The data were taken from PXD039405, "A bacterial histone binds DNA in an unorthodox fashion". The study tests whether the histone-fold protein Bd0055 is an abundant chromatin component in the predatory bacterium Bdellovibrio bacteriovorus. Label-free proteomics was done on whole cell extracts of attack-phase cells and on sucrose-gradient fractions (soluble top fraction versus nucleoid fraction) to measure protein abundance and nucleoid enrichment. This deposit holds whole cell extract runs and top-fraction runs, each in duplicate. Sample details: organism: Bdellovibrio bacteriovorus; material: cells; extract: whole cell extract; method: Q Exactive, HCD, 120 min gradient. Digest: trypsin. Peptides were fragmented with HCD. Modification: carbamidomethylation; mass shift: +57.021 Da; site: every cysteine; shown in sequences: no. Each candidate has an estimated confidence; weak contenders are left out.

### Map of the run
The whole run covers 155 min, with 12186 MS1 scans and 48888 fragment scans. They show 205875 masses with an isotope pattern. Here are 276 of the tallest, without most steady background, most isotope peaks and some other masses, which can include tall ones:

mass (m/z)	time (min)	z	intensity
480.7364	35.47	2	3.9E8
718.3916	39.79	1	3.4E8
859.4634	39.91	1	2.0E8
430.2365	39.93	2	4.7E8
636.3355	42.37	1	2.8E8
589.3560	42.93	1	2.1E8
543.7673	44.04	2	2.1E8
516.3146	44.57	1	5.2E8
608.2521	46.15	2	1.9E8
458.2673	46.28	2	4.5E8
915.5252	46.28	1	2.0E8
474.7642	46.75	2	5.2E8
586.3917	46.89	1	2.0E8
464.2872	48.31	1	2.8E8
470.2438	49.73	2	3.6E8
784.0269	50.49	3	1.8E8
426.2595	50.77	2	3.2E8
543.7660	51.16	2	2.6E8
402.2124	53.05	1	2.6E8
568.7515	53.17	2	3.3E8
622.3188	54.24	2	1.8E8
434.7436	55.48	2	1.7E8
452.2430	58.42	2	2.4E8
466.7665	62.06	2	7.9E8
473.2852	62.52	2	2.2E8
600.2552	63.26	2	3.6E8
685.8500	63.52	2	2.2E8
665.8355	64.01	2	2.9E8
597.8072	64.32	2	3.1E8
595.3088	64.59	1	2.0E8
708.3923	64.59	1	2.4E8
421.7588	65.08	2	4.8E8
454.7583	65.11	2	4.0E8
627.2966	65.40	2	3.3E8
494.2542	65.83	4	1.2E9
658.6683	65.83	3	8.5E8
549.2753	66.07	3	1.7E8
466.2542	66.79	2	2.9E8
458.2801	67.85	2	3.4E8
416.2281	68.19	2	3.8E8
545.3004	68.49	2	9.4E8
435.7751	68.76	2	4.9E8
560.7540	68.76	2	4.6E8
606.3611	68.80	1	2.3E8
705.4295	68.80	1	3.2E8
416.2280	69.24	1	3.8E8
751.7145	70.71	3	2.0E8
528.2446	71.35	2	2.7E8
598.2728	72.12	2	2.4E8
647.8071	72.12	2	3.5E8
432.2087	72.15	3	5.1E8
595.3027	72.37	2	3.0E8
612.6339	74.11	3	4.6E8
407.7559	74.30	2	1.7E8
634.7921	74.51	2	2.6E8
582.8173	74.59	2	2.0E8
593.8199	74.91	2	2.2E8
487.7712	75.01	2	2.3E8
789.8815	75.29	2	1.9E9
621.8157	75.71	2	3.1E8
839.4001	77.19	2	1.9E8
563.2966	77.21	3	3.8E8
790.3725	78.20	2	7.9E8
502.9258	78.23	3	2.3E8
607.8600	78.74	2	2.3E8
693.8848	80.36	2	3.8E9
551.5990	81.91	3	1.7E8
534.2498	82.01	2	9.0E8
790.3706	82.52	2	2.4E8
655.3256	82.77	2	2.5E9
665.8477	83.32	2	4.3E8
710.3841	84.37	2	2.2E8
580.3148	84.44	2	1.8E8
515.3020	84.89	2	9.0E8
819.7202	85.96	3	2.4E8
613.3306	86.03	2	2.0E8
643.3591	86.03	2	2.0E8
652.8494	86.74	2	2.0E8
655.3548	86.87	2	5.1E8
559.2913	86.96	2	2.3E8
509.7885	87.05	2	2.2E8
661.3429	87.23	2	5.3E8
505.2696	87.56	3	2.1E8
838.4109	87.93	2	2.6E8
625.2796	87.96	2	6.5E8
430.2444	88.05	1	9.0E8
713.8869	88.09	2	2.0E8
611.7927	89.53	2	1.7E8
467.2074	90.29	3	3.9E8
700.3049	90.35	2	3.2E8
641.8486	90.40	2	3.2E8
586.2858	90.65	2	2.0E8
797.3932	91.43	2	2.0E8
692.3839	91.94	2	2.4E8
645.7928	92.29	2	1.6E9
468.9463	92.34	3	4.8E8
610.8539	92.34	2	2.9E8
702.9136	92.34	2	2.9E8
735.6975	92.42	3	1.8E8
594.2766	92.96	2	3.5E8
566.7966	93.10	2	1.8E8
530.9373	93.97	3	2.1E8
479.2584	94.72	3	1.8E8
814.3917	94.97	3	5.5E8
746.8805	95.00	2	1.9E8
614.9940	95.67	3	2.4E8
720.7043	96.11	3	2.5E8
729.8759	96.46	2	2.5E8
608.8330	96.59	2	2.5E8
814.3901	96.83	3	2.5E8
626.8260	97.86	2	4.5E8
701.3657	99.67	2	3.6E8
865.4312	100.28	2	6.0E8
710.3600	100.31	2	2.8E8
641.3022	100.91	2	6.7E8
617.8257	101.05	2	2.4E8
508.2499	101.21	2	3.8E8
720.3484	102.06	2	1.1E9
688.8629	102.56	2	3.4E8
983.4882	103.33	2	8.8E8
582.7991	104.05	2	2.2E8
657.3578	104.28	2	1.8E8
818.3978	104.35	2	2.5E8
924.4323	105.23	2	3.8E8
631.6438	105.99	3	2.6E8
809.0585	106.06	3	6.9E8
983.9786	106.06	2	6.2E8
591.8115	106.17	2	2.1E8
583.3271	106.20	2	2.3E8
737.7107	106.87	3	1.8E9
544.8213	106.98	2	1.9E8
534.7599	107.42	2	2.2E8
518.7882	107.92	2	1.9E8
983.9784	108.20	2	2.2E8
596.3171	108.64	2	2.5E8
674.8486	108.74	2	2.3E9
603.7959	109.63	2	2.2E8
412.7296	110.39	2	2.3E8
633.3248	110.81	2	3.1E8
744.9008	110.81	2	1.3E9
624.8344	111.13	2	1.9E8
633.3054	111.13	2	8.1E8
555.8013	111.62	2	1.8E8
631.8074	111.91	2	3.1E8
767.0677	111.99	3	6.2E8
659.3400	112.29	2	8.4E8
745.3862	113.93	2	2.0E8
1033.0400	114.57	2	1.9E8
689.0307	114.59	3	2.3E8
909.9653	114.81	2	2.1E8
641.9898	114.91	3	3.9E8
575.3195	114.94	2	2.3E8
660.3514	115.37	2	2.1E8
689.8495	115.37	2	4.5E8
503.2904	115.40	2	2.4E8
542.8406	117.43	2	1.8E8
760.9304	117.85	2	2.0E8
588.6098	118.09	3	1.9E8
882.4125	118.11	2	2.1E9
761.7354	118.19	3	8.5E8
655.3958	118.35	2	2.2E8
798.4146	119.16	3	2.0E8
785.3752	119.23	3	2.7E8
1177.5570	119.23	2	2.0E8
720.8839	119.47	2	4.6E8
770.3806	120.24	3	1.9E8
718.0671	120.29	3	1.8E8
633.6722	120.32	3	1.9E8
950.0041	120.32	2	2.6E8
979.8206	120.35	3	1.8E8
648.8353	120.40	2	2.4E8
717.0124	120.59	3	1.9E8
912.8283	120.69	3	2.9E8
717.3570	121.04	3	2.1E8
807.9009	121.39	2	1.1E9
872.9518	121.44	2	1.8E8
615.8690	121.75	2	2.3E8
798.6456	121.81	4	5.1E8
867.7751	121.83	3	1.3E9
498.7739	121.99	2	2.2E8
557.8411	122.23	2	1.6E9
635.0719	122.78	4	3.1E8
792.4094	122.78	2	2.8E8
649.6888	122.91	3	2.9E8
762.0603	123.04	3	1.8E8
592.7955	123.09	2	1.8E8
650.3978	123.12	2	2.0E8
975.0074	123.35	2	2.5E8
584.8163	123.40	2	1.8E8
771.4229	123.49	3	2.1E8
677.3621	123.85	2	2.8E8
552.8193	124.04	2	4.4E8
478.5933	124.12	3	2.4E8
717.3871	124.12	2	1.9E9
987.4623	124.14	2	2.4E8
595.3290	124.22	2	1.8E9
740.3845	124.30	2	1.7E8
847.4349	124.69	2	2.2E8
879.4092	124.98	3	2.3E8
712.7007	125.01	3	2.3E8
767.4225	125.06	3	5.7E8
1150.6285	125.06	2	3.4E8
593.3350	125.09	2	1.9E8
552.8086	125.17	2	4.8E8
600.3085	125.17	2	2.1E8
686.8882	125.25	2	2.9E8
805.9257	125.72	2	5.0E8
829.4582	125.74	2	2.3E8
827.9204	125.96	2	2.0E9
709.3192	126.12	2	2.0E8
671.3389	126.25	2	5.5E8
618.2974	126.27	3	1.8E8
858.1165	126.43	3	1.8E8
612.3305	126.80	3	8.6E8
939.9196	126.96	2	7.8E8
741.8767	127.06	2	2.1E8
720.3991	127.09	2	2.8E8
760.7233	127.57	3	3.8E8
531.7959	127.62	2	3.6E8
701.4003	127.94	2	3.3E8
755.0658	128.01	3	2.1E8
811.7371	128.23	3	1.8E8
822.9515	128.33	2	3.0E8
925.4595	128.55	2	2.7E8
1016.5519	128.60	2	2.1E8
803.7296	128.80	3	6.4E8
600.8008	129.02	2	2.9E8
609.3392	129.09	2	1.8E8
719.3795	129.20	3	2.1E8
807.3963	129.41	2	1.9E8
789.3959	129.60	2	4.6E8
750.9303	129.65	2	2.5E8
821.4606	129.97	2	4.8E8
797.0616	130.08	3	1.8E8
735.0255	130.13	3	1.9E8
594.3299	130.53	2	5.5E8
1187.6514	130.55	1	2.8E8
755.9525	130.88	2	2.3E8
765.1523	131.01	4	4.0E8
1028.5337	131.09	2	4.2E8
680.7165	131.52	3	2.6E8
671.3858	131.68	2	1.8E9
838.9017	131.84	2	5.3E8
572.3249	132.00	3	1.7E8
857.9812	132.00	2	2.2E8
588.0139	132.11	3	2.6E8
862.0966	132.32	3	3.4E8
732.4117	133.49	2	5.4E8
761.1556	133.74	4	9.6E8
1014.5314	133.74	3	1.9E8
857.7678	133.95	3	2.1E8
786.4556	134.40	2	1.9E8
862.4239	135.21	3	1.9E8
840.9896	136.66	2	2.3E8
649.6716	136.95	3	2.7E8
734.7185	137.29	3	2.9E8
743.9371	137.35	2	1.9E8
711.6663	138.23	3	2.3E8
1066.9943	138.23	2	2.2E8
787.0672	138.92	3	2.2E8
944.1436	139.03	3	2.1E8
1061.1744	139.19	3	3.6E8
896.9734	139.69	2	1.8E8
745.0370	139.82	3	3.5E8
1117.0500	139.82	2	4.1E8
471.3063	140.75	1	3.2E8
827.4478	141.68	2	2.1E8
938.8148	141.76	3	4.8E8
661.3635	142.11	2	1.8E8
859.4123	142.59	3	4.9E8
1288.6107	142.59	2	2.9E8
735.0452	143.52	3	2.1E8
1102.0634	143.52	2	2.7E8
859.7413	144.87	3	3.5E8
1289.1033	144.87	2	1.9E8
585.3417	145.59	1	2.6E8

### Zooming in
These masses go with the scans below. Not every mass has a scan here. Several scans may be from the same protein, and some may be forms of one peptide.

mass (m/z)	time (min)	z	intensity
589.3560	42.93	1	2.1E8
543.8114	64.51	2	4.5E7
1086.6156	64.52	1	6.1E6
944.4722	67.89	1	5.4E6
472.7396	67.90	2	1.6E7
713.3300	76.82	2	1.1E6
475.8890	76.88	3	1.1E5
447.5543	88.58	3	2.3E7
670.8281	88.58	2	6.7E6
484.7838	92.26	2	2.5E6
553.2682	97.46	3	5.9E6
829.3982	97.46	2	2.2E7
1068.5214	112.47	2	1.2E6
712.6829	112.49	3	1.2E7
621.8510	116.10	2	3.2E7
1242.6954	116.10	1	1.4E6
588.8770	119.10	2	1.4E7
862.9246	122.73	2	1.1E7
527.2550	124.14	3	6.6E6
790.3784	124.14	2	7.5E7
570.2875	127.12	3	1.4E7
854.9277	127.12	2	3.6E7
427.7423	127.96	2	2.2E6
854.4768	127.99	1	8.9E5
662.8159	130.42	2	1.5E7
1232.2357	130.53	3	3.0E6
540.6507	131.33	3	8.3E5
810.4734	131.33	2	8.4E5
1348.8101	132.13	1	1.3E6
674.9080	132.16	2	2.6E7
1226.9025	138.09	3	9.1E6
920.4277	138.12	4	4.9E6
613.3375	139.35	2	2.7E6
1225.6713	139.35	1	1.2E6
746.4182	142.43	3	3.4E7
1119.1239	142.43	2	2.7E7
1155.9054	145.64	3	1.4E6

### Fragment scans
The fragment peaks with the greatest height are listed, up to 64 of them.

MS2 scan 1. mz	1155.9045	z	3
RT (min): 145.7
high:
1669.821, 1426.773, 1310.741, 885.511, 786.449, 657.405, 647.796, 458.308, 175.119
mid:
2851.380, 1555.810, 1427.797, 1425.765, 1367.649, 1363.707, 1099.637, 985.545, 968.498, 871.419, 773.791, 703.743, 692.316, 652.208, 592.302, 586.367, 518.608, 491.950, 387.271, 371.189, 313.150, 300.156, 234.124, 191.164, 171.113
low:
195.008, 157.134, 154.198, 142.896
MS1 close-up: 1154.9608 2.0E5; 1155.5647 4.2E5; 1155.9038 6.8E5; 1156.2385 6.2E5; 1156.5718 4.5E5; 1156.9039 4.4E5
What each peak is: y(1) +R at 175.119, y(3) +LV at 387.271, y(4) +A at 458.308, y(5) +Q at 586.367, y(6) +A at 657.405, y(7) +E at 786.449, y(8) +V at 885.511, y(12) at 1310.741, y(13) +D at 1425.765, y(15) +DE at 1669.821, a(2) at 234.124, VA internal at 171.113, AVE internal at 300.156, PTN internal at 313.150, AVEA internal at 371.189, y(13) 13C at 1426.773
Best candidate: NFVNNDNFFTVAVEALDEDPTNIVEAQALVR selected as M+1 (prob. 85%) / none of these (prob. 15%)

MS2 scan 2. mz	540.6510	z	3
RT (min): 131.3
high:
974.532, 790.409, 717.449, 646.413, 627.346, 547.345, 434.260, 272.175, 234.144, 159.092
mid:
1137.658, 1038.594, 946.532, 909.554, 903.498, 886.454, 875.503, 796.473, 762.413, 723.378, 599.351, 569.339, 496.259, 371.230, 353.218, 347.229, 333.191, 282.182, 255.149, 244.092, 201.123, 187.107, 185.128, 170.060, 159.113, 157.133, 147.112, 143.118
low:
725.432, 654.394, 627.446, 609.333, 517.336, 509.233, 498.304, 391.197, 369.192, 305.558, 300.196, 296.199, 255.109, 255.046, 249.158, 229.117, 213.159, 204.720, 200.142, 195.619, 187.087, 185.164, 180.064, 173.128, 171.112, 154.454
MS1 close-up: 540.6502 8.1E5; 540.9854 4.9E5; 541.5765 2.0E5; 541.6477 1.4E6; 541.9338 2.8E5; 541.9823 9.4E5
What each peak is: y(1) +K at 147.112, y(2) +S at 234.144, y(3) +I at 347.229, y(4) +S at 434.260, y(5) +L at 547.345, y(6) +V at 646.413, y(7) +A at 717.449, b(4) at 498.304, b(5) +E at 627.346, b(6) +Y at 790.409, b(7) +L at 903.498, b(8) +A at 974.532, b(2)-NH3 at 255.109, b(5)-H2O at 609.333, a(5) at 599.351, a(6) at 762.413, a(7) at 875.503, a(8) at 946.532, AV-CO internal at 143.118, LA-CO internal at 157.133, AV internal at 171.112, LS-CO internal at 173.128, LA internal at 185.128, VL-CO internal at 185.164, LS internal at 201.123, VL internal at 213.159, AVLS internal at 371.230
Best candidate: DRILEYLAVLSISK (prob. 99%)

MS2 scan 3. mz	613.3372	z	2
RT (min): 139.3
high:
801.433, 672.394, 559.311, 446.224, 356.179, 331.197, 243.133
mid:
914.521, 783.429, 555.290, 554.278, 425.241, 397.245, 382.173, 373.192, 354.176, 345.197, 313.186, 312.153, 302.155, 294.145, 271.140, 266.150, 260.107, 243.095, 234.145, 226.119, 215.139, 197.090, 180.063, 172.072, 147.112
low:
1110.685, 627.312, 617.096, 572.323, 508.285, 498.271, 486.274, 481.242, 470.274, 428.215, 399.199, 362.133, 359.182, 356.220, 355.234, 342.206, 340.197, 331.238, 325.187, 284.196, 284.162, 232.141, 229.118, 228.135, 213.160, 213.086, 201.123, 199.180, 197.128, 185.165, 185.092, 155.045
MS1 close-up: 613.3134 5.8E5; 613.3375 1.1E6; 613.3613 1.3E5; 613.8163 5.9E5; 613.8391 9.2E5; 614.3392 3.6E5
What each peak is: y(1) +K at 147.112, y(2) +S at 234.145, y(3) +P at 331.197, y(4) +D at 446.224, y(5) +I at 559.311, y(6) +I at 672.394, y(7) +E at 801.433, y(8) +L at 914.521, b(2) +(-17.03)-QT at 213.086, b(3) +V at 312.153, b(4) +L at 425.241, b(5) +E at 554.278, y(3)-H2O at 313.186, y(4)-H2O at 428.215, y(7)-H2O at 783.429, b(3)-H2O at 294.145, a(2) at 185.092, a(3) at 284.162, a(4) at 397.245, VL-CO internal at 185.165, TV internal at 201.123, VL internal at 213.160, LE-CO internal at 215.139, ID internal at 229.118, LE internal at 243.133, LEI internal at 356.220
Best candidate: (-17.03)-QTVLEIIDPSK (prob. 99%)

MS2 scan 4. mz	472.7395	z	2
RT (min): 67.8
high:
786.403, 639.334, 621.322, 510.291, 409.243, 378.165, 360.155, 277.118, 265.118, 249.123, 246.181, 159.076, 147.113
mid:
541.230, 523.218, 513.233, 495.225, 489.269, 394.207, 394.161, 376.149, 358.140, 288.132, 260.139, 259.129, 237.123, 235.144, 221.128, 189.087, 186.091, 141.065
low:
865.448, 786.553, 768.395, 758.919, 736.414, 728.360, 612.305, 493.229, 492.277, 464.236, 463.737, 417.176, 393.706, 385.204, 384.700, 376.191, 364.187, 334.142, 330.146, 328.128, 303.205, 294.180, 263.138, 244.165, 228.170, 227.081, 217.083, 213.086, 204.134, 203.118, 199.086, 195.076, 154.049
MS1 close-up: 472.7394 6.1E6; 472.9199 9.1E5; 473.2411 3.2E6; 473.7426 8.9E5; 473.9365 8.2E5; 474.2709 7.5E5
What each peak is: y(1) +K at 147.113, y(2) +V at 246.181, y(3) +Y at 409.243, y(4) +T at 510.291, y(5) +E at 639.334, y(6) +F at 786.403, y(6)++ at 393.706, b(2) +GT at 159.076, y(2)-H2O at 228.170, y(4)-H2O at 492.277, y(5)-H2O at 621.322, y(6)-H2O at 768.395, y(6)-H2O++ at 384.700, b(2)-H2O at 141.065, b(3)-H2O at 288.132, b(4)-H2O at 417.176, prec-H2O++ at 463.737, TF-CO internal at 221.128, YV-CO internal at 235.144, TY-CO internal at 237.123, TF internal at 249.123, YV internal at 263.138, TY internal at 265.118, FE internal at 277.118, TFE-H2O internal at 360.155, TYV internal at 364.187, ETY-H2O internal at 376.149, TFE internal at 378.165, ETY internal at 394.161, ETYV internal at 493.229, FETY internal at 541.230
Best candidate: GTFETYVK (prob. 99%)

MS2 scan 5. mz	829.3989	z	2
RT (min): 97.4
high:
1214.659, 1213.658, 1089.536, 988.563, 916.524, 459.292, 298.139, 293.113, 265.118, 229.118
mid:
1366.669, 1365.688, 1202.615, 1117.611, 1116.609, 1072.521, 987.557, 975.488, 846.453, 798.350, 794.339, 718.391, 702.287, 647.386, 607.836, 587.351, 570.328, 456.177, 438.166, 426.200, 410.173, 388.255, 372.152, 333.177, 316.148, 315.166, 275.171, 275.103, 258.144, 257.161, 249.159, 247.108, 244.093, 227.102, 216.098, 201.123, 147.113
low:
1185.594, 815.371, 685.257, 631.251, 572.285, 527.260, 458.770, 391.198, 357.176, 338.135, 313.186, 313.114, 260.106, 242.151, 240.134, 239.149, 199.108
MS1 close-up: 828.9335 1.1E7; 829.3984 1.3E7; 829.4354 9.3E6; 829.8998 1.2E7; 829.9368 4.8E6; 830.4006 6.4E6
What each peak is: y(1) +K at 147.113, y(2) +Q at 275.171, y(3) +I at 388.255, y(4) +A at 459.292, y(5) +Q at 587.351, y(6) +M at 718.391, y(7) +Q at 846.453, y(8) +E at 975.488, y(9) +N at 1089.536, y(10) +L at 1202.615, y(11) +Y at 1365.688, b(2) +EY at 293.113, b(3) +Y at 456.177, y(2)-H2O at 257.161, y(2)-NH3 at 258.144, y(5)-NH3 at 570.328, y(10)-NH3 at 1185.594, b(2)-H2O at 275.103, b(3)-H2O at 438.166, b(6)-H2O at 794.339, a(2) at 265.118, NE-CO internal at 216.098, IQ internal at 242.151, NE internal at 244.093, QM internal at 260.106, QAI internal at 313.186, LNE internal at 357.176, NEQ internal at 372.152, YLN internal at 391.198
Best candidate: EYYLNEQMQAIQK (prob. 99%)

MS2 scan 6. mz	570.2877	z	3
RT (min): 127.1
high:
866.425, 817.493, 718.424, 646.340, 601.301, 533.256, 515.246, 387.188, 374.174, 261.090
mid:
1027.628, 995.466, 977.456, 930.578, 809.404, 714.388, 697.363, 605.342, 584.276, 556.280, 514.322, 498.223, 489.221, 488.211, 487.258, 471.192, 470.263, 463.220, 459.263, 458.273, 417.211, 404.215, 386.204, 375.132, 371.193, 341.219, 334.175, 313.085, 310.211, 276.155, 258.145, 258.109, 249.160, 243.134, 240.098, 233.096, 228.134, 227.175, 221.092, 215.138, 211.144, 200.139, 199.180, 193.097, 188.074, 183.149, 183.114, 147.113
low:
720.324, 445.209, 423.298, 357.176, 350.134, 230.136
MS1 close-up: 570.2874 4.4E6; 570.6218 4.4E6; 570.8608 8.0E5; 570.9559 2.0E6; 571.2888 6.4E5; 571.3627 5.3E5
What each peak is: y(1) +K at 147.113, y(2) +E at 276.155, y(3) +Q at 404.215, y(4) +E at 533.256, y(5) +I at 646.340, y(6) +Y at 809.404, y(7) +G at 866.425, y(8) +E at 995.466, b(2) +ME at 261.090, b(3) +I at 374.174, b(4) +I at 487.258, b(5) +N at 601.301, b(6) +L at 714.388, y(2)-H2O at 258.145, y(3)-H2O at 386.204, y(3)-NH3 at 387.188, y(4)-H2O at 515.246, y(8)-H2O at 977.456, b(5)-NH3 at 584.276, b(6)-NH3 at 697.363, a(2) at 233.096, a(4) at 459.263, GY-CO internal at 193.097, II-CO internal at 199.180, IN-CO internal at 200.139, EI-CO internal at 215.138, GY internal at 221.092, II internal at 227.175, IN internal at 228.134, EQ-H2O internal at 240.098, EI internal at 243.134, EQ internal at 258.109, GYI internal at 334.175, IIN internal at 341.219, EGY internal at 350.134, NLE internal at 357.176, IEQ internal at 371.193, LEGY internal at 463.220, EIIN internal at 470.263
Best candidate: MEIINLEGYIEQEK (prob. 99%)

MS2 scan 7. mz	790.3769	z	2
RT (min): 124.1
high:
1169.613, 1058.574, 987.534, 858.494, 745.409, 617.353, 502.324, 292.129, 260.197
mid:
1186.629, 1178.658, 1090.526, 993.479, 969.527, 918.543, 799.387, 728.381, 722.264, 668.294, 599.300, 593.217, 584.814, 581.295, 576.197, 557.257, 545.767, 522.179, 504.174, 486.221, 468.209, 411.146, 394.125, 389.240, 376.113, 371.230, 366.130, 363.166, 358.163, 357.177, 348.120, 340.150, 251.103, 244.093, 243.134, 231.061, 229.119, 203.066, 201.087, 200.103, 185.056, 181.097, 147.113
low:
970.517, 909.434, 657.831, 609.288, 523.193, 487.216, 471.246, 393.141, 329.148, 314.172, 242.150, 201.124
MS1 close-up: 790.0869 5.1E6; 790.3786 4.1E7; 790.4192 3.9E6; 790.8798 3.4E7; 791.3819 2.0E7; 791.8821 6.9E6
What each peak is: y(1) +K at 147.113, y(2) +I at 260.197, y(3) +E at 389.240, y(4) +L at 502.324, y(5) +D at 617.353, y(6) +Q at 745.409, y(7) +L at 858.494, y(8) +E at 987.534, y(9) +A at 1058.574, y(10) +Q at 1186.629, b(2) +DD at 231.061, b(3) +Y at 394.125, b(4) +Q at 522.179, b(5) +A at 593.217, b(6) +E at 722.264, y(3)-H2O at 371.230, y(6)-NH3 at 728.381, y(8)-H2O at 969.527, y(8)-NH3 at 970.517, y(10)-NH3 at 1169.613, y(10)-H2O++ at 584.814, b(3)-H2O at 376.113, b(4)-H2O at 504.174, b(5)-NH3 at 576.197, a(2) at 203.066, a(3) at 366.130, QA internal at 200.103, AE internal at 201.087, DL-CO internal at 201.124, DL internal at 229.119, LQ internal at 242.150, EL internal at 243.134, QD internal at 244.093, YQ internal at 292.129, AEL internal at 314.172, QAE internal at 329.148, DLE-H2O internal at 340.150, LQD internal at 357.177, DLE internal at 358.163, YQA internal at 363.166, DLEI internal at 471.246, ELQD internal at 486.221
Best candidate: DDYQAELQDLEIK (prob. 99%)
Another precursor seems to contribute: VLVLHGAIDPYVPPAEVDGFMK [z=3] - b(9) at 918.543, y(9) at 993.479, y(10) at 1090.526, b(11) at 1178.658

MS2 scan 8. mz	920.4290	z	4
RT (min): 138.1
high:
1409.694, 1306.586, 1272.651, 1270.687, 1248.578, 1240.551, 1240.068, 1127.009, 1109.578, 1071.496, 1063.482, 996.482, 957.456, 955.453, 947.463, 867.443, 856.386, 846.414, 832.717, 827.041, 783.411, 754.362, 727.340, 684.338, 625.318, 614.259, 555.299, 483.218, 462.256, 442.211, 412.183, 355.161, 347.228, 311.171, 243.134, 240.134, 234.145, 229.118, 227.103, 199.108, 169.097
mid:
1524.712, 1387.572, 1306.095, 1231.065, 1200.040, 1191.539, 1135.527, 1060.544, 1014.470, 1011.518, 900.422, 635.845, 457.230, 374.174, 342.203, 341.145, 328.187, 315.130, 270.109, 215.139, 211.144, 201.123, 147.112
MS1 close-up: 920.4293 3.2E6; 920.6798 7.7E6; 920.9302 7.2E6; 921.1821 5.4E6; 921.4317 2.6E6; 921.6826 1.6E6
What each peak is: y(1) +K at 147.112, y(2) +S at 234.145, y(3) +L at 347.228, y(4) +D at 462.256, y(5) +Y at 625.318, y(6) +E at 754.362, y(7) +L at 867.443, y(8) +E at 996.482, y(9) +L at 1109.578, y(10) +Y at 1272.651, y(11) +H at 1409.694, y(12) +D at 1524.712, y(14)++ +FQ at 900.422, y(15)++ +N at 957.456, y(16)++ +N at 1014.470, y(17)++ +N at 1071.496, y(18)++ +Q at 1135.527, y(19)++ +E at 1200.040, y(20)++ +P at 1248.578, y(20)+++ at 832.717, y(21)++ +D at 1306.095, b(3) +GDP at 270.109, b(4) +A at 341.145, b(5) +A at 412.183, b(6) +A at 483.218, b(7) +M at 614.259, b(8) +L at 727.340, b(9) +E at 856.386, b(10) +V at 955.453, y(18)-NH3++ at 1127.009, y(19)-NH3++ at 1191.539, y(20)-NH3++ at 1240.068, PA internal at 169.097, PE-CO internal at 199.108, LS internal at 201.123, LE-CO internal at 215.139, PE internal at 227.103, EV internal at 229.118, PAA internal at 240.134, LE internal at 243.134, PAAA internal at 311.171, VLD internal at 328.187, LEV internal at 342.203, PEQ internal at 355.161, MLE internal at 374.174, PAAAM internal at 442.211, EVLD internal at 457.230, PAAAML internal at 555.299, y(21)++ 13C at 1306.586
Best candidate: GDPAAAMLEVLDPEQNNNFQDHYLELEYDLSK (prob. 99%)

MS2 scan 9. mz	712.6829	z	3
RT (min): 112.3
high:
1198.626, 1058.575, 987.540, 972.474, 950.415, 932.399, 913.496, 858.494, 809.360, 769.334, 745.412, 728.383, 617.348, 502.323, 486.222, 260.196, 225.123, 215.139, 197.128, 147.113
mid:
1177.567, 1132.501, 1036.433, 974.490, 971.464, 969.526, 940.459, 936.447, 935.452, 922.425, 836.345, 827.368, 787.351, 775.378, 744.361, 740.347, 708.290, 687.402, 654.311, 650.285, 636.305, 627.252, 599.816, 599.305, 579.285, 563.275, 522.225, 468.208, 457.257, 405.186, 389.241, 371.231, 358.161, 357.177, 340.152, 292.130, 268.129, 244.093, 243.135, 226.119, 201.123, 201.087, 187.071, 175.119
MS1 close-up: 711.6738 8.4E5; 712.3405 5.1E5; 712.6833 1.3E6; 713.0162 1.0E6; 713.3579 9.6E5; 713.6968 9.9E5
Against scan 7, the neutral mass is about 556.29 Da heavier. The peaks in common include scan 7's y(2), y(3), y(4), y(5), y(6), y(7), y(8) and y(9). Moved by the same mass: scan 7's b(2) to 787.351 (b(7) here), b(3) to 950.415 (b(8) here).
What each peak is: y(1) +K at 147.113, y(2) +I at 260.196, y(3) +E at 389.241, y(4) +L at 502.323, y(5) +D at 617.348, y(6) +Q at 745.412, y(7) +L at 858.494, y(8) +E at 987.540, y(9) +A at 1058.575, b(2) +EL at 243.135, b(7) at 787.351, b(8) +Y at 950.415, y(3)-H2O at 371.231, y(6)-NH3 at 728.383, y(8)-H2O at 969.526, b(2)-H2O at 225.123, b(6)-H2O at 654.311, b(7)-H2O at 769.334, b(8)-H2O at 932.399, b(14)-NH3++ at 809.360, a(2) at 215.139, GE internal at 187.071, AE internal at 201.087, QD internal at 244.093, YQ internal at 292.130, DLE-H2O internal at 340.152, LQD internal at 357.177, DLE internal at 358.161, ELQD internal at 486.222, KDDY internal at 522.225
Best candidate: ELGEKDDYQAELQDLEIK (prob. 99%)

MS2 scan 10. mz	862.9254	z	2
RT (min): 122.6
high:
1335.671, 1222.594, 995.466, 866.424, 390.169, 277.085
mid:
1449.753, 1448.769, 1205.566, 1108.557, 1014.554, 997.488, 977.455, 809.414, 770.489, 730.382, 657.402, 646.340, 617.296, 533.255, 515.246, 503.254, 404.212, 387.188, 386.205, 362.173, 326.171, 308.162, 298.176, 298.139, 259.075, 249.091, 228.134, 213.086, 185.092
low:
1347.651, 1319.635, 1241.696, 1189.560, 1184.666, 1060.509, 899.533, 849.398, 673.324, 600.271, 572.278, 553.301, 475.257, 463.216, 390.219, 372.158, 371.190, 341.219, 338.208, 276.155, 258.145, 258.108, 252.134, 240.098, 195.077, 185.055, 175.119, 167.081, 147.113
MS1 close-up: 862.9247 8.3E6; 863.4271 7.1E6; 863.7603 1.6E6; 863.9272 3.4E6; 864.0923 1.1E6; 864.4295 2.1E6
Relative to scan 6, the neutral mass is about 15.99 Da heavier. The peaks in common include that scan's y(1), y(2), y(3), y(4), y(5), y(7) and y(8). Moved by the same mass: scan 6's b(2) to 277.085, b(3) to 390.169, b(4) to 503.254, b(5) to 617.296, b(6) to 730.382.
What each peak is: y(1) +K at 147.113, y(2) +E at 276.155, y(3) +Q at 404.212, y(4) +E at 533.255, y(5) +I at 646.340, y(7) +GY at 866.424, y(8) +E at 995.466, y(9) +L at 1108.557, y(10) +N at 1222.594, y(11) +I at 1335.671, y(12) +I at 1448.769, b(2) +M(+15.99)E at 277.085, b(3) +I at 390.169, b(4) +I at 503.254, b(5) +N at 617.296, b(6) +L at 730.382, y(2)-H2O at 258.145, y(3)-H2O at 386.205, y(3)-NH3 at 387.188, y(4)-H2O at 515.246, y(7)-NH3 at 849.398, y(8)-H2O at 977.455, y(10)-NH3 at 1205.566, b(2)-CH4SO at 213.086, b(2)-H2O at 259.075, b(3)-CH4SO at 326.171, b(3)-H2O at 372.158, b(5)-CH4SO at 553.301, b(5)-NH3 at 600.271, a(2) at 249.091, a(3) at 362.173, a(4) at 475.257, IN internal at 228.134, EQ-H2O internal at 240.098, EQ internal at 258.108, IIN internal at 341.219, IEQ internal at 371.190, LEGY internal at 463.216
Best candidate: M(+15.99)EIINLEGYIEQEK (prob. 99%)

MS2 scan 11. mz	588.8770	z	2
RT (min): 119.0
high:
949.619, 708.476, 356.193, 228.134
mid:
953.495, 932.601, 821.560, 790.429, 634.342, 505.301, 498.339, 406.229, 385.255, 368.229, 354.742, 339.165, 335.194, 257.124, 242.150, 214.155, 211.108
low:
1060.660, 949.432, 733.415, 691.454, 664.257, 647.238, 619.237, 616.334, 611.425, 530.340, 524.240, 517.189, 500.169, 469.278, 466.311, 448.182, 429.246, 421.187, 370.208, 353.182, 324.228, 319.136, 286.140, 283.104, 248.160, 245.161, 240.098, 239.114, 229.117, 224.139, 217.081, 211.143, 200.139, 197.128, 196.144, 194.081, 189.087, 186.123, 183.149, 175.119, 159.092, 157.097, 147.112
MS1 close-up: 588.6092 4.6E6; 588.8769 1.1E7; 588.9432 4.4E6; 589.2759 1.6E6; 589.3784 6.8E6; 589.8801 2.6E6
What each peak is: y(1) +R at 175.119, y(3) +PL at 385.255, y(4) +L at 498.339, y(5) +L at 611.425, y(6) +P at 708.476, y(6)++ at 354.742, y(7) +L at 821.560, y(8) +Q at 949.619, b(2) +VQ at 228.134, b(3) +Q at 356.193, b(4) +L at 469.278, y(3)-NH3 at 368.229, y(6)-NH3 at 691.454, y(8)-NH3 at 932.601, y(9)-NH3 at 1060.660, b(2)-NH3 at 211.108, b(3)-NH3 at 339.165, a(2) at 200.139, LP-CO internal at 183.149, LP internal at 211.143, QL-CO internal at 214.155, QL internal at 242.150, QQ internal at 257.124, LPL internal at 324.228, QQL internal at 370.208
Best candidate: VQQLPLLPLR (prob. 99%)
Another precursor seems to contribute: SEEGNFFYGVEVASTK [z=3] - y(1) at 147.112, b(2) at 217.081, y(2) at 248.160, y(3) at 335.194, y(4) at 406.229, y(5) at 505.301, b(5) at 517.189, y(6) at 634.342, b(6) at 664.257, y(8) at 790.429, y(9) at 953.495

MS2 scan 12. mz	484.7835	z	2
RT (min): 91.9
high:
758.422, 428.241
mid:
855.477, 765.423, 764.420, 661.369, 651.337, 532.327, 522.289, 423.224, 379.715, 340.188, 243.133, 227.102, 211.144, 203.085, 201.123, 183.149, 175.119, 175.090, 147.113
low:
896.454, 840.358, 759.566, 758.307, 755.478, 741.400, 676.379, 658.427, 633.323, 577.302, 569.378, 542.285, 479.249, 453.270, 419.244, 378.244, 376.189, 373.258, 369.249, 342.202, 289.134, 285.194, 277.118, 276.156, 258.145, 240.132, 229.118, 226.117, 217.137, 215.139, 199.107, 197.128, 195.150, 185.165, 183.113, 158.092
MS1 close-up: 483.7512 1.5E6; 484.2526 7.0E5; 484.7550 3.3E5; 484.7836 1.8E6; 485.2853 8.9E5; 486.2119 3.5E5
What each peak is: y(1) +R at 175.119, y(3) +LM at 419.244, y(4) +I at 532.327, y(5) +E at 661.369, y(6) +P at 758.422, y(6)++ at 379.715, y(7) +P at 855.477, y(7)++ at 428.241, b(2) +IP at 211.144, y(1)-NH3 at 158.092, y(2)-NH3 at 289.134, y(6)-NH3 at 741.400, a(2) at 183.149, PE-CO internal at 199.107, EI-CO internal at 215.139, PE internal at 227.102, EI internal at 243.133, PEI internal at 340.188, PEIL internal at 453.270
Best candidate: IPPEILMR (prob. 99%)
Another precursor seems to contribute: AMIEVFEK [z=2] - y(1) at 147.113, b(2) at 203.085, y(2) at 276.156, y(3) at 423.224, y(4) at 522.289, y(5) at 651.337, y(6) at 764.420

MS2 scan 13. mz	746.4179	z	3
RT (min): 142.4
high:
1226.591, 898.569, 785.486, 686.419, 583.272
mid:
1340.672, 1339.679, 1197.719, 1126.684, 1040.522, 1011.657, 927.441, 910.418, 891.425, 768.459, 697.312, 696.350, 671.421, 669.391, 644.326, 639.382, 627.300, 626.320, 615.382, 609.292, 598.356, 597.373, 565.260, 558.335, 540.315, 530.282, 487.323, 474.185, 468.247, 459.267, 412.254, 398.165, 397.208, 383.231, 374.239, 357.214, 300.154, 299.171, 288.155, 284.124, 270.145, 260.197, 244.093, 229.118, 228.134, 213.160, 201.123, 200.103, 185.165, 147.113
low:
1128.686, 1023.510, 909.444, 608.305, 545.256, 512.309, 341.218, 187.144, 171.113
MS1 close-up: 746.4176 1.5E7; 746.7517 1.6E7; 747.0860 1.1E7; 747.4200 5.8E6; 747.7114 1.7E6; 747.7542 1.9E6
What each peak is: y(1) +K at 147.113, y(2) +L at 260.197, y(3) +N at 374.239, y(4) +L at 487.323, y(5) +Q at 615.382, y(6) +A at 686.419, y(7) +V at 785.486, y(8) +I at 898.569, y(9) +I at 1011.657, y(10) +D at 1126.684, y(11) +A at 1197.719, b(3) +VST at 288.155, b(5) +IE at 530.282, b(6) +N at 644.326, b(9) +PGE at 927.441, b(10) +L at 1040.522, b(12) +AD at 1226.591, b(13) +I at 1339.679, y(3)-NH3 at 357.214, y(5)-NH3 at 598.356, y(6)-NH3 at 669.391, y(7)-NH3 at 768.459, b(3)-H2O at 270.145, b(4)-H2O at 383.231, b(6)-H2O at 626.320, b(6)-NH3 at 627.300, b(9)-NH3 at 910.418, VA internal at 171.113, IV-CO internal at 185.165, AQ internal at 200.103, DI-CO internal at 201.123, IV internal at 213.160, LN internal at 228.134, DI internal at 229.118, EN internal at 244.093, PGE internal at 284.124, VAQ internal at 299.171, GEL internal at 300.154, LNL internal at 341.218, PGEL internal at 397.208, ENPG internal at 398.165, IVAQ internal at 412.254, PGELA internal at 468.247, PGELAD internal at 583.272, b(13) 13C at 1340.672
Best candidate: VSTIENPGELADIIVAQLNLK (prob. 99%)

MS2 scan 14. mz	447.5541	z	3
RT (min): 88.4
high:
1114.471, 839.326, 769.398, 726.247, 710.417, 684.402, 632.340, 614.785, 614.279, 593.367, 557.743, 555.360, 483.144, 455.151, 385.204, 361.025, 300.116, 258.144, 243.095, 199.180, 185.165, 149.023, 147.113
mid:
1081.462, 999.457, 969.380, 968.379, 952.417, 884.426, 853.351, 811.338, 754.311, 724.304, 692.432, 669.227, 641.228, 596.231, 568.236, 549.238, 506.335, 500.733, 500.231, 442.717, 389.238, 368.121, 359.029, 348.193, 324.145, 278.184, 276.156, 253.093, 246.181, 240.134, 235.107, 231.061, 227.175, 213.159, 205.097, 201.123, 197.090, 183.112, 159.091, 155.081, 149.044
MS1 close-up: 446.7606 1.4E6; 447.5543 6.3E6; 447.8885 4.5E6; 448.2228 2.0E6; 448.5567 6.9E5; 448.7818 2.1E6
What each peak is: y(1) +K at 147.113, y(2) +E at 276.156, y(3) +L at 389.238, y(5) +WG at 632.340, y(6) +H at 769.398, y(6)++ at 385.204, y(7) +D at 884.426, y(7)++ at 442.717, y(8) +D at 999.457, y(8)++ at 500.231, y(9) +D at 1114.471, y(9)++ at 557.743, y(10)++ +L at 614.279, b(2) +IL at 227.175, b(8) at 952.417, y(2)-H2O at 258.144, a(2) at 199.180, DDH internal at 368.121, DDDH internal at 483.144, Imm-W at 159.091, y(8)++ 13C at 500.733, y(10)++ 13C at 614.785
Best candidate: ILDDDHWGLEK (prob. 99%)

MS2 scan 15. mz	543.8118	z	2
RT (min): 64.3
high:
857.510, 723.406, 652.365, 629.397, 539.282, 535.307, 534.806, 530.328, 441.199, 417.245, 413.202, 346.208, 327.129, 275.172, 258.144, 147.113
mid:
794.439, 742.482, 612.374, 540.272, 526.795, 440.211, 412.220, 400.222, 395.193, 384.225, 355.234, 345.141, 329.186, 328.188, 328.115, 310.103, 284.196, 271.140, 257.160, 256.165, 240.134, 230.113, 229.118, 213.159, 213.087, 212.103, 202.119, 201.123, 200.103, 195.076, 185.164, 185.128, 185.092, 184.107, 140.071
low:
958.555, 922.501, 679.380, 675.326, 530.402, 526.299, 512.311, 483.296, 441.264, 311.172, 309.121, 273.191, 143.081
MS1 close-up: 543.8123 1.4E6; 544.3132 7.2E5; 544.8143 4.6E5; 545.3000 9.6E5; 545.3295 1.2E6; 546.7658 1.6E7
What each peak is: y(1) +K at 147.113, y(2) +Q at 275.172, y(3) +A at 346.208, y(4) +A at 417.245, y(5) +L at 530.328, y(6) +V at 629.397, y(7) +I at 742.482, y(8) +D at 857.510, y(9) +T at 958.555, b(2) +QT at 230.113, b(3) +D at 345.141, y(2)-H2O at 257.160, y(2)-NH3 at 258.144, y(4)-NH3 at 400.222, y(6)-NH3 at 612.374, b(2)-H2O at 212.103, b(2)-NH3 at 213.087, b(3)-H2O at 327.129, b(3)-NH3 at 328.115, b(4)-H2O at 440.211, b(4)-NH3 at 441.199, b(5)-H2O at 539.282, b(6)-H2O at 652.365, b(7)-H2O at 723.406, b(8)-H2O at 794.439, b(9)-H2O at 922.501, a(2) at 202.119, prec-H2O++ at 534.806, AA internal at 143.081, LA internal at 185.128, IV-CO internal at 185.164, AQ internal at 200.103, DI-CO internal at 201.123, IV internal at 213.159, DI internal at 229.118, LAA internal at 256.165, AAQ internal at 271.140, VLA internal at 284.196, DIV internal at 328.188, VLAA internal at 355.234, LAAQ internal at 384.225, prec-H2O++ 13C at 535.307
Best candidate: QTDIVLAAQK (prob. 99%)

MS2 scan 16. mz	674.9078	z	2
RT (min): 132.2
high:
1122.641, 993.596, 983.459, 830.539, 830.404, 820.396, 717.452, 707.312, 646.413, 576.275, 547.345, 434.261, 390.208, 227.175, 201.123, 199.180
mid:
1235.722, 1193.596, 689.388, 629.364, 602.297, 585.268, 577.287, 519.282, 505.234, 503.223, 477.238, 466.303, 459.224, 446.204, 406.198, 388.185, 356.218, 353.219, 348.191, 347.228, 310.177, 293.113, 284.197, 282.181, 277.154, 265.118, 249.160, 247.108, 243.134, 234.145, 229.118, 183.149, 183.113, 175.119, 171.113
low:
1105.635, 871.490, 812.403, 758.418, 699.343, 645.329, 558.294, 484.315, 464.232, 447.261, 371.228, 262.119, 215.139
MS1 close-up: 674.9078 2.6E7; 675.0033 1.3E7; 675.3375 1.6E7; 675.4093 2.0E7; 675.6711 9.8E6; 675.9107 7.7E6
Relative to scan 2, this peptide measures about 271.13 Da lighter. Recurring here: that scan's y(2), y(3), y(4), y(5), y(6) and y(7). Moved by the same mass: scan 2's b(4) to 227.175 (b(2) here), b(5) to 356.218 (b(3) here), b(6) to 519.282 (b(4) here).
What each peak is: y(2) +SK at 234.145, y(3) +I at 347.228, y(4) +S at 434.261, y(5) +L at 547.345, y(6) +V at 646.413, y(7) +A at 717.452, y(8) +L at 830.539, y(9) +Y at 993.596, y(10) +E at 1122.641, y(11) +L at 1235.722, b(2) +IL at 227.175, b(3) +E at 356.218, b(4) +Y at 519.282, a(2) at 199.180, AV internal at 171.113, LS-H2O internal at 183.113, LS internal at 201.123, LE-CO internal at 215.139, LE internal at 243.134, YL-CO internal at 249.160, EY-CO internal at 265.118, YL internal at 277.154, LAV internal at 284.197, EY internal at 293.113, YLA internal at 348.191, AVLS internal at 371.228, LEY-H2O internal at 388.185, LEY internal at 406.198, YLAV internal at 447.261, EYLA internal at 477.238
Best candidate: ILEYLAVLSISK (prob. 99%)

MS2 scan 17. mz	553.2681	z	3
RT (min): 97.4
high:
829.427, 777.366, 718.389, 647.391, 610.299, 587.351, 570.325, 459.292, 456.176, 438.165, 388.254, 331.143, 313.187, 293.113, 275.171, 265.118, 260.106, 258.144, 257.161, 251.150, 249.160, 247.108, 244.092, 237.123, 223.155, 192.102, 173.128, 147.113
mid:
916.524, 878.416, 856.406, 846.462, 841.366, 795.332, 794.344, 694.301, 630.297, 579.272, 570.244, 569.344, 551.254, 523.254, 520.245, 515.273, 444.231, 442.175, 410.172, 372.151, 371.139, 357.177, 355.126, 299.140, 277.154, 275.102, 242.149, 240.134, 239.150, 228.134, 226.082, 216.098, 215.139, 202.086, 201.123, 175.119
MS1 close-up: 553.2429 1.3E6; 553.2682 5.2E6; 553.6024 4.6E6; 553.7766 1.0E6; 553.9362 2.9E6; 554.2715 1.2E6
The same neutral mass as scan 5, in a different charge state and at about the same time. The peaks in common include that scan's b(2), b(3), y(1), y(2), y(3), y(4), y(5) and y(6).
What each peak is: y(1) +K at 147.113, y(2) +Q at 275.171, y(3) +I at 388.254, y(4) +A at 459.292, y(5) +Q at 587.351, y(6) +M at 718.389, b(2) +EY at 293.113, b(3) +Y at 456.176, y(2)-H2O at 257.161, y(2)-NH3 at 258.144, y(5)-NH3 at 570.325, y(7)-NH3 at 829.427, b(2)-H2O at 275.102, b(3)-H2O at 438.165, b(4)-H2O at 551.254, a(2) at 265.118, NE-CO internal at 216.098, NE-H2O internal at 226.082, LN internal at 228.134, IQ internal at 242.149, NE internal at 244.092, YL-CO internal at 249.160, QM internal at 260.106, YL internal at 277.154, QAI internal at 313.187, MQA internal at 331.143, LNE internal at 357.177, NEQ internal at 372.151
Best candidate: EYYLNEQMQAIQK (prob. 99%)

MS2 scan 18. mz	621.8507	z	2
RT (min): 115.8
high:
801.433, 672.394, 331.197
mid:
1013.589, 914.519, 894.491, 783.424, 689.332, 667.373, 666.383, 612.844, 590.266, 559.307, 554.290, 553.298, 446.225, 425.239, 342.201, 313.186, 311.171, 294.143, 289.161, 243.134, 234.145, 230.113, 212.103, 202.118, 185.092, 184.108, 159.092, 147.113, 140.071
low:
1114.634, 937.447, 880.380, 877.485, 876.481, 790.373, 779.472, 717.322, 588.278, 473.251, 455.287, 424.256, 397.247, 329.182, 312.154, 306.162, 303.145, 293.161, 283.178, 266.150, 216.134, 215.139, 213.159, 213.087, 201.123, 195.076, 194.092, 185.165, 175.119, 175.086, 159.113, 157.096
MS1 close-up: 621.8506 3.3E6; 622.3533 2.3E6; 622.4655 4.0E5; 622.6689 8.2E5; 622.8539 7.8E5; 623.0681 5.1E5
Against scan 3, the neutral mass is about 17.03 Da heavier. Shared peaks include that scan's y(1), y(2), y(3), y(4), y(5), y(6), y(7) and y(8). Moved by the same mass: scan 3's b(2) to 230.113, b(3) to 329.182.
What each peak is: y(1) +K at 147.113, y(2) +S at 234.145, y(3) +P at 331.197, y(4) +D at 446.225, y(5) +I at 559.307, y(6) +I at 672.394, y(7) +E at 801.433, y(8) +L at 914.519, y(9) +V at 1013.589, y(10) +T at 1114.634, b(2) +QT at 230.113, b(3) +V at 329.182, y(2)-H2O at 216.134, y(3)-H2O at 313.186, y(7)-H2O at 783.424, b(2)-H2O at 212.103, b(2)-NH3 at 213.087, b(3)-H2O at 311.171, b(3)-NH3 at 312.154, b(4)-H2O at 424.256, b(4)-NH3 at 425.239, b(5)-H2O at 553.298, b(6)-H2O at 666.383, b(7)-H2O at 779.472, b(8)-H2O at 894.491, a(2) at 202.118, prec-H2O++ at 612.844, PS-CO internal at 157.096, PS internal at 185.092, VL-CO internal at 185.165, TV internal at 201.123, VL internal at 213.159, LE-CO internal at 215.139, LE internal at 243.134, VLE internal at 342.201, VLEI internal at 455.287
Best candidate: QTVLEIIDPSK (prob. 99%)

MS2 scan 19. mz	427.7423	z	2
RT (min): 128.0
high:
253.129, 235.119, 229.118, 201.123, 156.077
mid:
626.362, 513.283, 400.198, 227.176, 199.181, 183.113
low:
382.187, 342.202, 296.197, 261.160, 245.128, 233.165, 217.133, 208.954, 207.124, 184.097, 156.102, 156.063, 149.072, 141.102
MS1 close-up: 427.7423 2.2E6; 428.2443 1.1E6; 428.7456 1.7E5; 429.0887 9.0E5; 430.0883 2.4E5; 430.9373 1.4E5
What each peak is: y(1) +H at 156.077, y(2) +P at 253.129, y(3) +F at 400.198, y(4) +I at 513.283, y(5) +I at 626.362, b(2) +DL at 229.118, b(3) +I at 342.202, y(2)-H2O at 235.119, y(3)-H2O at 382.187, a(2) at 201.123, LI-CO internal at 199.181, FP-CO internal at 217.133, LI internal at 227.176, IF-CO internal at 233.165, FP internal at 245.128, IF internal at 261.160
Best candidate: DLIIFPH (prob. 98%)

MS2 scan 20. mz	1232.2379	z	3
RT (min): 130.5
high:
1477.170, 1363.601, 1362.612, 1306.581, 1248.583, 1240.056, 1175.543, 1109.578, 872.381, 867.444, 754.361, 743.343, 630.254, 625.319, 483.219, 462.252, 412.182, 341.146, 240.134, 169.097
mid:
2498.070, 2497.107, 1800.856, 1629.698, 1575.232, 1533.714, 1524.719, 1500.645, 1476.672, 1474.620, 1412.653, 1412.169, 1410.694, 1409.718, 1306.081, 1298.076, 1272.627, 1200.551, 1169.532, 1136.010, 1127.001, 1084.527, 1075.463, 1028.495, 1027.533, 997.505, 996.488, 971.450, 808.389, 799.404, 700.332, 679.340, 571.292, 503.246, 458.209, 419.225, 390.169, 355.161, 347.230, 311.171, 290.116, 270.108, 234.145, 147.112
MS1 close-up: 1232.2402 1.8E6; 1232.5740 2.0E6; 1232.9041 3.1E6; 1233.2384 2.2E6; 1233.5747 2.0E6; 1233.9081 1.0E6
Against scan 8, the neutral mass is about 16.00 Da heavier. Shared peaks include that scan's y(5), y(6), y(7), y(8), y(9), y(10), y(12) and y(21)++. Shifted by that mass: that scan's b(7) to 630.254, b(8) to 743.343, b(9) to 872.381, b(10) to 971.450.
What each peak is: y(1) +K at 147.112, y(2) +S at 234.145, y(3) +L at 347.230, y(4) +D at 462.252, y(5) +Y at 625.319, y(6) +E at 754.361, y(7) +L at 867.444, y(8) +E at 996.488, y(9) +L at 1109.578, y(10) +Y at 1272.627, y(12) +DH at 1524.719, y(21)++ at 1306.081, y(22)++ +L at 1362.612, y(23)++ +V at 1412.169, y(24)++ +E at 1476.672, b(3) +GDP at 270.108, b(4) +A at 341.146, b(5) +A at 412.182, b(6) +A at 483.219, b(7) +M(+15.99) at 630.254, b(8) +L at 743.343, b(9) +E at 872.381, b(10) +V at 971.450, b(11) +L at 1084.527, y(18)-NH3++ at 1127.001, y(20)-NH3++ at 1240.056, b(8)-CH4SO at 679.340, PA internal at 169.097, PAA internal at 240.134, AAM(+15.99) internal at 290.116, PAAA internal at 311.171, PEQ internal at 355.161, M(+15.99)LE internal at 390.169, PAAAM(+15.99) internal at 458.209, PAAAM(+15.99)L internal at 571.292, y(21)++ 13C at 1306.581, y(24)++ 13C at 1477.170
Best candidate: GDPAAAM(+15.99)LEVLDPEQNNNFQDHYLELEYDLSK (prob. 99%)

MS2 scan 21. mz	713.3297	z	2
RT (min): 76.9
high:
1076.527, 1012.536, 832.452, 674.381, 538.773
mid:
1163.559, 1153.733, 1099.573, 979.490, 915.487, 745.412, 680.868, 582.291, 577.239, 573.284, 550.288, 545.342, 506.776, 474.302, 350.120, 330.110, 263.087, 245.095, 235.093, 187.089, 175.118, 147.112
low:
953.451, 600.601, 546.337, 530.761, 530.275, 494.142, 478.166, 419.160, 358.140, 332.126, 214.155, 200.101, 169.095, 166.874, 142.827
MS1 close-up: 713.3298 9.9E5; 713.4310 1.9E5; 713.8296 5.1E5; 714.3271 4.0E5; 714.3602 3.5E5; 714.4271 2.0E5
What each peak is: y(1) +R at 175.118, y(4) +TVV at 474.302, y(5) +A at 545.342, y(6) +E at 674.381, y(7) +A at 745.412, y(8) +S at 832.452, y(9) +M(+15.99) at 979.490, y(10) +P at 1076.527, y(10)++ at 538.773, y(11) +S at 1163.559, y(11)++ at 582.291, b(2) +MM at 263.087, b(3) +S at 350.120, y(9)-CH4SO at 915.487, y(10)-CH4SO at 1012.536, y(10)-CH4SO++ at 506.776, y(11)-CH4SO at 1099.573, y(11)-CH4SO++ at 550.288, y(11)-H2O++ at 573.284, a(2) at 235.093, PM(+15.99) internal at 245.095, SPM(+15.99) internal at 332.126, SPM(+15.99)S internal at 419.160
Best candidate: MMSPM(+15.99)SAEATVVR (prob. 99%)

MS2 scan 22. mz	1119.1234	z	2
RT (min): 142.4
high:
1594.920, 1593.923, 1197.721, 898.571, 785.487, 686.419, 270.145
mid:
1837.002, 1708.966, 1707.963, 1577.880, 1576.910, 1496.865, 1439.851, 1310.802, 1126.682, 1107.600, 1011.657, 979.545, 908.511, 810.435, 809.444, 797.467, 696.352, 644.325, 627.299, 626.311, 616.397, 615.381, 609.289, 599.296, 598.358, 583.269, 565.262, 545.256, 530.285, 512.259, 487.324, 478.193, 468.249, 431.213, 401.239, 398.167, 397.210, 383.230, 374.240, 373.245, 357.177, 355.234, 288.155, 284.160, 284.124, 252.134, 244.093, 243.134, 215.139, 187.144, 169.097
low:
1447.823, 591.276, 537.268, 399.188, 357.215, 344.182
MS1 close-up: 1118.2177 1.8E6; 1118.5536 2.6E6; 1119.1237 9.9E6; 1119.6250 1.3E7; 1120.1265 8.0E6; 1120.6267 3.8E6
Same neutral mass as scan 13, at another charge and at about the same time. The peaks in common include scan 13's y(4), y(5), y(6), y(7), y(8), y(9), y(10) and y(11).
What each peak is: y(3) +NLK at 374.240, y(4) +L at 487.324, y(5) +Q at 615.381, y(6) +A at 686.419, y(7) +V at 785.487, y(8) +I at 898.571, y(9) +I at 1011.657, y(10) +D at 1126.682, y(11) +A at 1197.721, y(12) +L at 1310.802, y(13) +E at 1439.851, y(14) +G at 1496.865, y(15) +P at 1593.923, y(15)++ at 797.467, y(16) +N at 1707.963, y(17) +E at 1837.002, b(3) +VST at 288.155, b(4) +I at 401.239, b(5) +E at 530.285, b(6) +N at 644.325, y(3)-NH3 at 357.215, y(5)-NH3 at 598.358, b(2)-H2O at 169.097, b(3)-H2O at 270.145, b(4)-H2O at 383.230, b(6)-H2O at 626.311, b(6)-NH3 at 627.299, a(4) at 373.245, TI-CO internal at 187.144, TI internal at 215.139, IE internal at 243.134, EN internal at 244.093, PGE internal at 284.124, TIE internal at 344.182, IEN internal at 357.177, PGEL internal at 397.210, ENPG internal at 398.167, STIE internal at 431.213, PGELAD internal at 583.269, y(15) 13C at 1594.920, y(16) 13C at 1708.966
Best candidate: VSTIENPGELADIIVAQLNLK (prob. 99%)

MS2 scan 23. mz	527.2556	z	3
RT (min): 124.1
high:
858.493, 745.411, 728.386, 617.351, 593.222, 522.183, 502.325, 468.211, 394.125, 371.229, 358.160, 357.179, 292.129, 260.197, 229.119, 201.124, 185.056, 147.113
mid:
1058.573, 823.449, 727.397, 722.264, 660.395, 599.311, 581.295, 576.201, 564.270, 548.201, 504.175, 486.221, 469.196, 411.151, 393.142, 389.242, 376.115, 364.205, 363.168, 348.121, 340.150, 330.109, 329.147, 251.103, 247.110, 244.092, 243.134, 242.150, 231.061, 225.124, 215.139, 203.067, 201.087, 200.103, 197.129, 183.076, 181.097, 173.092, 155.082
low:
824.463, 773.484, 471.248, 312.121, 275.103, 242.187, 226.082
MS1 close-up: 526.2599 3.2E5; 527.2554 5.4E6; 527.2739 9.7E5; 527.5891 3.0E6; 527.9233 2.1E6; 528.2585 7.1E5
Same neutral mass as scan 7, at another charge and at about the same time. Recurring here: scan 7's y(1), y(2), y(3), y(4), y(5), y(6), y(7) and y(9).
What each peak is: y(1) +K at 147.113, y(2) +I at 260.197, y(3) +E at 389.242, y(4) +L at 502.325, y(5) +D at 617.351, y(6) +Q at 745.411, y(7) +L at 858.493, y(9) +AE at 1058.573, b(2) +DD at 231.061, b(3) +Y at 394.125, b(4) +Q at 522.183, b(5) +A at 593.222, b(6) +E at 722.264, y(2)-H2O at 242.187, y(3)-H2O at 371.229, y(6)-H2O at 727.397, y(6)-NH3 at 728.386, y(6)-H2O++ at 364.205, b(3)-H2O at 376.115, b(4)-H2O at 504.175, a(2) at 203.067, AE-CO internal at 173.092, AE-H2O internal at 183.076, QA internal at 200.103, AE internal at 201.087, DL-CO internal at 201.124, EL-CO internal at 215.139, EL-H2O internal at 225.124, DL internal at 229.119, LQ internal at 242.150, EL internal at 243.134, QD internal at 244.092, YQ internal at 292.129, QAE internal at 329.147, DLE-H2O internal at 340.150, LQD internal at 357.179, DLE internal at 358.160, YQA internal at 363.168, DLEI internal at 471.248, ELQD internal at 486.221
Best candidate: DDYQAELQDLEIK (prob. 99%)

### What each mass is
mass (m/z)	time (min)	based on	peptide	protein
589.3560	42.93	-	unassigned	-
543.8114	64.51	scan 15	QTDIVLAAQK	lon
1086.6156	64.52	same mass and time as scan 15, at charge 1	QTDIVLAAQK	lon
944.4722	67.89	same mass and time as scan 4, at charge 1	GTFETYVK	lon
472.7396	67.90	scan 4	GTFETYVK	lon
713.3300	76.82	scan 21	MMSPM(+15.99)SAEATVVR	lon
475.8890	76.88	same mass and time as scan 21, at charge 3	MMSPM(+15.99)SAEATVVR	lon
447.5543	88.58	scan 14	ILDDDHWGLEK	lon
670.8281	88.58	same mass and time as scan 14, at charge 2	ILDDDHWGLEK	lon
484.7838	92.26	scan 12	IPPEILMR	lon
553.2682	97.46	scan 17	EYYLNEQMQAIQK	lon
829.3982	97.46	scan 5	EYYLNEQMQAIQK	lon
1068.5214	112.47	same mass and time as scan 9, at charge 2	ELGEKDDYQAELQDLEIK	lon
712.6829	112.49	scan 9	ELGEKDDYQAELQDLEIK	lon
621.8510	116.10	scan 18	QTVLEIIDPSK	lon
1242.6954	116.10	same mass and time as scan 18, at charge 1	QTVLEIIDPSK	lon
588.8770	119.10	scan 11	VQQLPLLPLR	lon
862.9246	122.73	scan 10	M(+15.99)EIINLEGYIEQEK	lon
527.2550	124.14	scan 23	DDYQAELQDLEIK	lon
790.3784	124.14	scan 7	DDYQAELQDLEIK	lon
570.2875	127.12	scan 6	MEIINLEGYIEQEK	lon
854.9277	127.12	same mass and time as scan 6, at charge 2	MEIINLEGYIEQEK	lon
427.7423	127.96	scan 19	DLIIFPH	lon
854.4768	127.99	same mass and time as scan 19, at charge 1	DLIIFPH	lon
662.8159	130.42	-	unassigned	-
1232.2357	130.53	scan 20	GDPAAAM(+15.99)LEVLDPEQNNNFQDHYLELEYDLSK	lon
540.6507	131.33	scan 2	DRILEYLAVLSISK	lon
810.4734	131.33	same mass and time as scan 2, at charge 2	DRILEYLAVLSISK	lon
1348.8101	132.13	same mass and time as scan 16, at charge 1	ILEYLAVLSISK	lon
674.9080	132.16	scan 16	ILEYLAVLSISK	lon
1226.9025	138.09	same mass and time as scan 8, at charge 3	GDPAAAMLEVLDPEQNNNFQDHYLELEYDLSK	lon
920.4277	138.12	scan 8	GDPAAAMLEVLDPEQNNNFQDHYLELEYDLSK	lon
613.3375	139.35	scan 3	(-17.03)-QTVLEIIDPSK	lon
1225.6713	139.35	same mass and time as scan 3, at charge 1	(-17.03)-QTVLEIIDPSK	lon
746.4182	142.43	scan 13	VSTIENPGELADIIVAQLNLK	lon
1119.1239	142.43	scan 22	VSTIENPGELADIIVAQLNLK	lon
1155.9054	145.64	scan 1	NFVNNDNFFTVAVEALDEDPTNIVEAQALVR selected as M+1	lon

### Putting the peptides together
- Scans 1, 2, 3, 4, 5, 6, 7, 8, 9, 10, 11, 12, 13, 14, 15, 16, 17, 18, 19, 20, 21, 22 and 23: 17 peptides of Lon protease (lon, Q6MH16). These scans cover residues 6-22, 45-54, 100-130, 134-141, 146-174, 179-189, 225-255, 278-290, 317-327, 330-343, 432-463 and 484-497 of its 831 residues.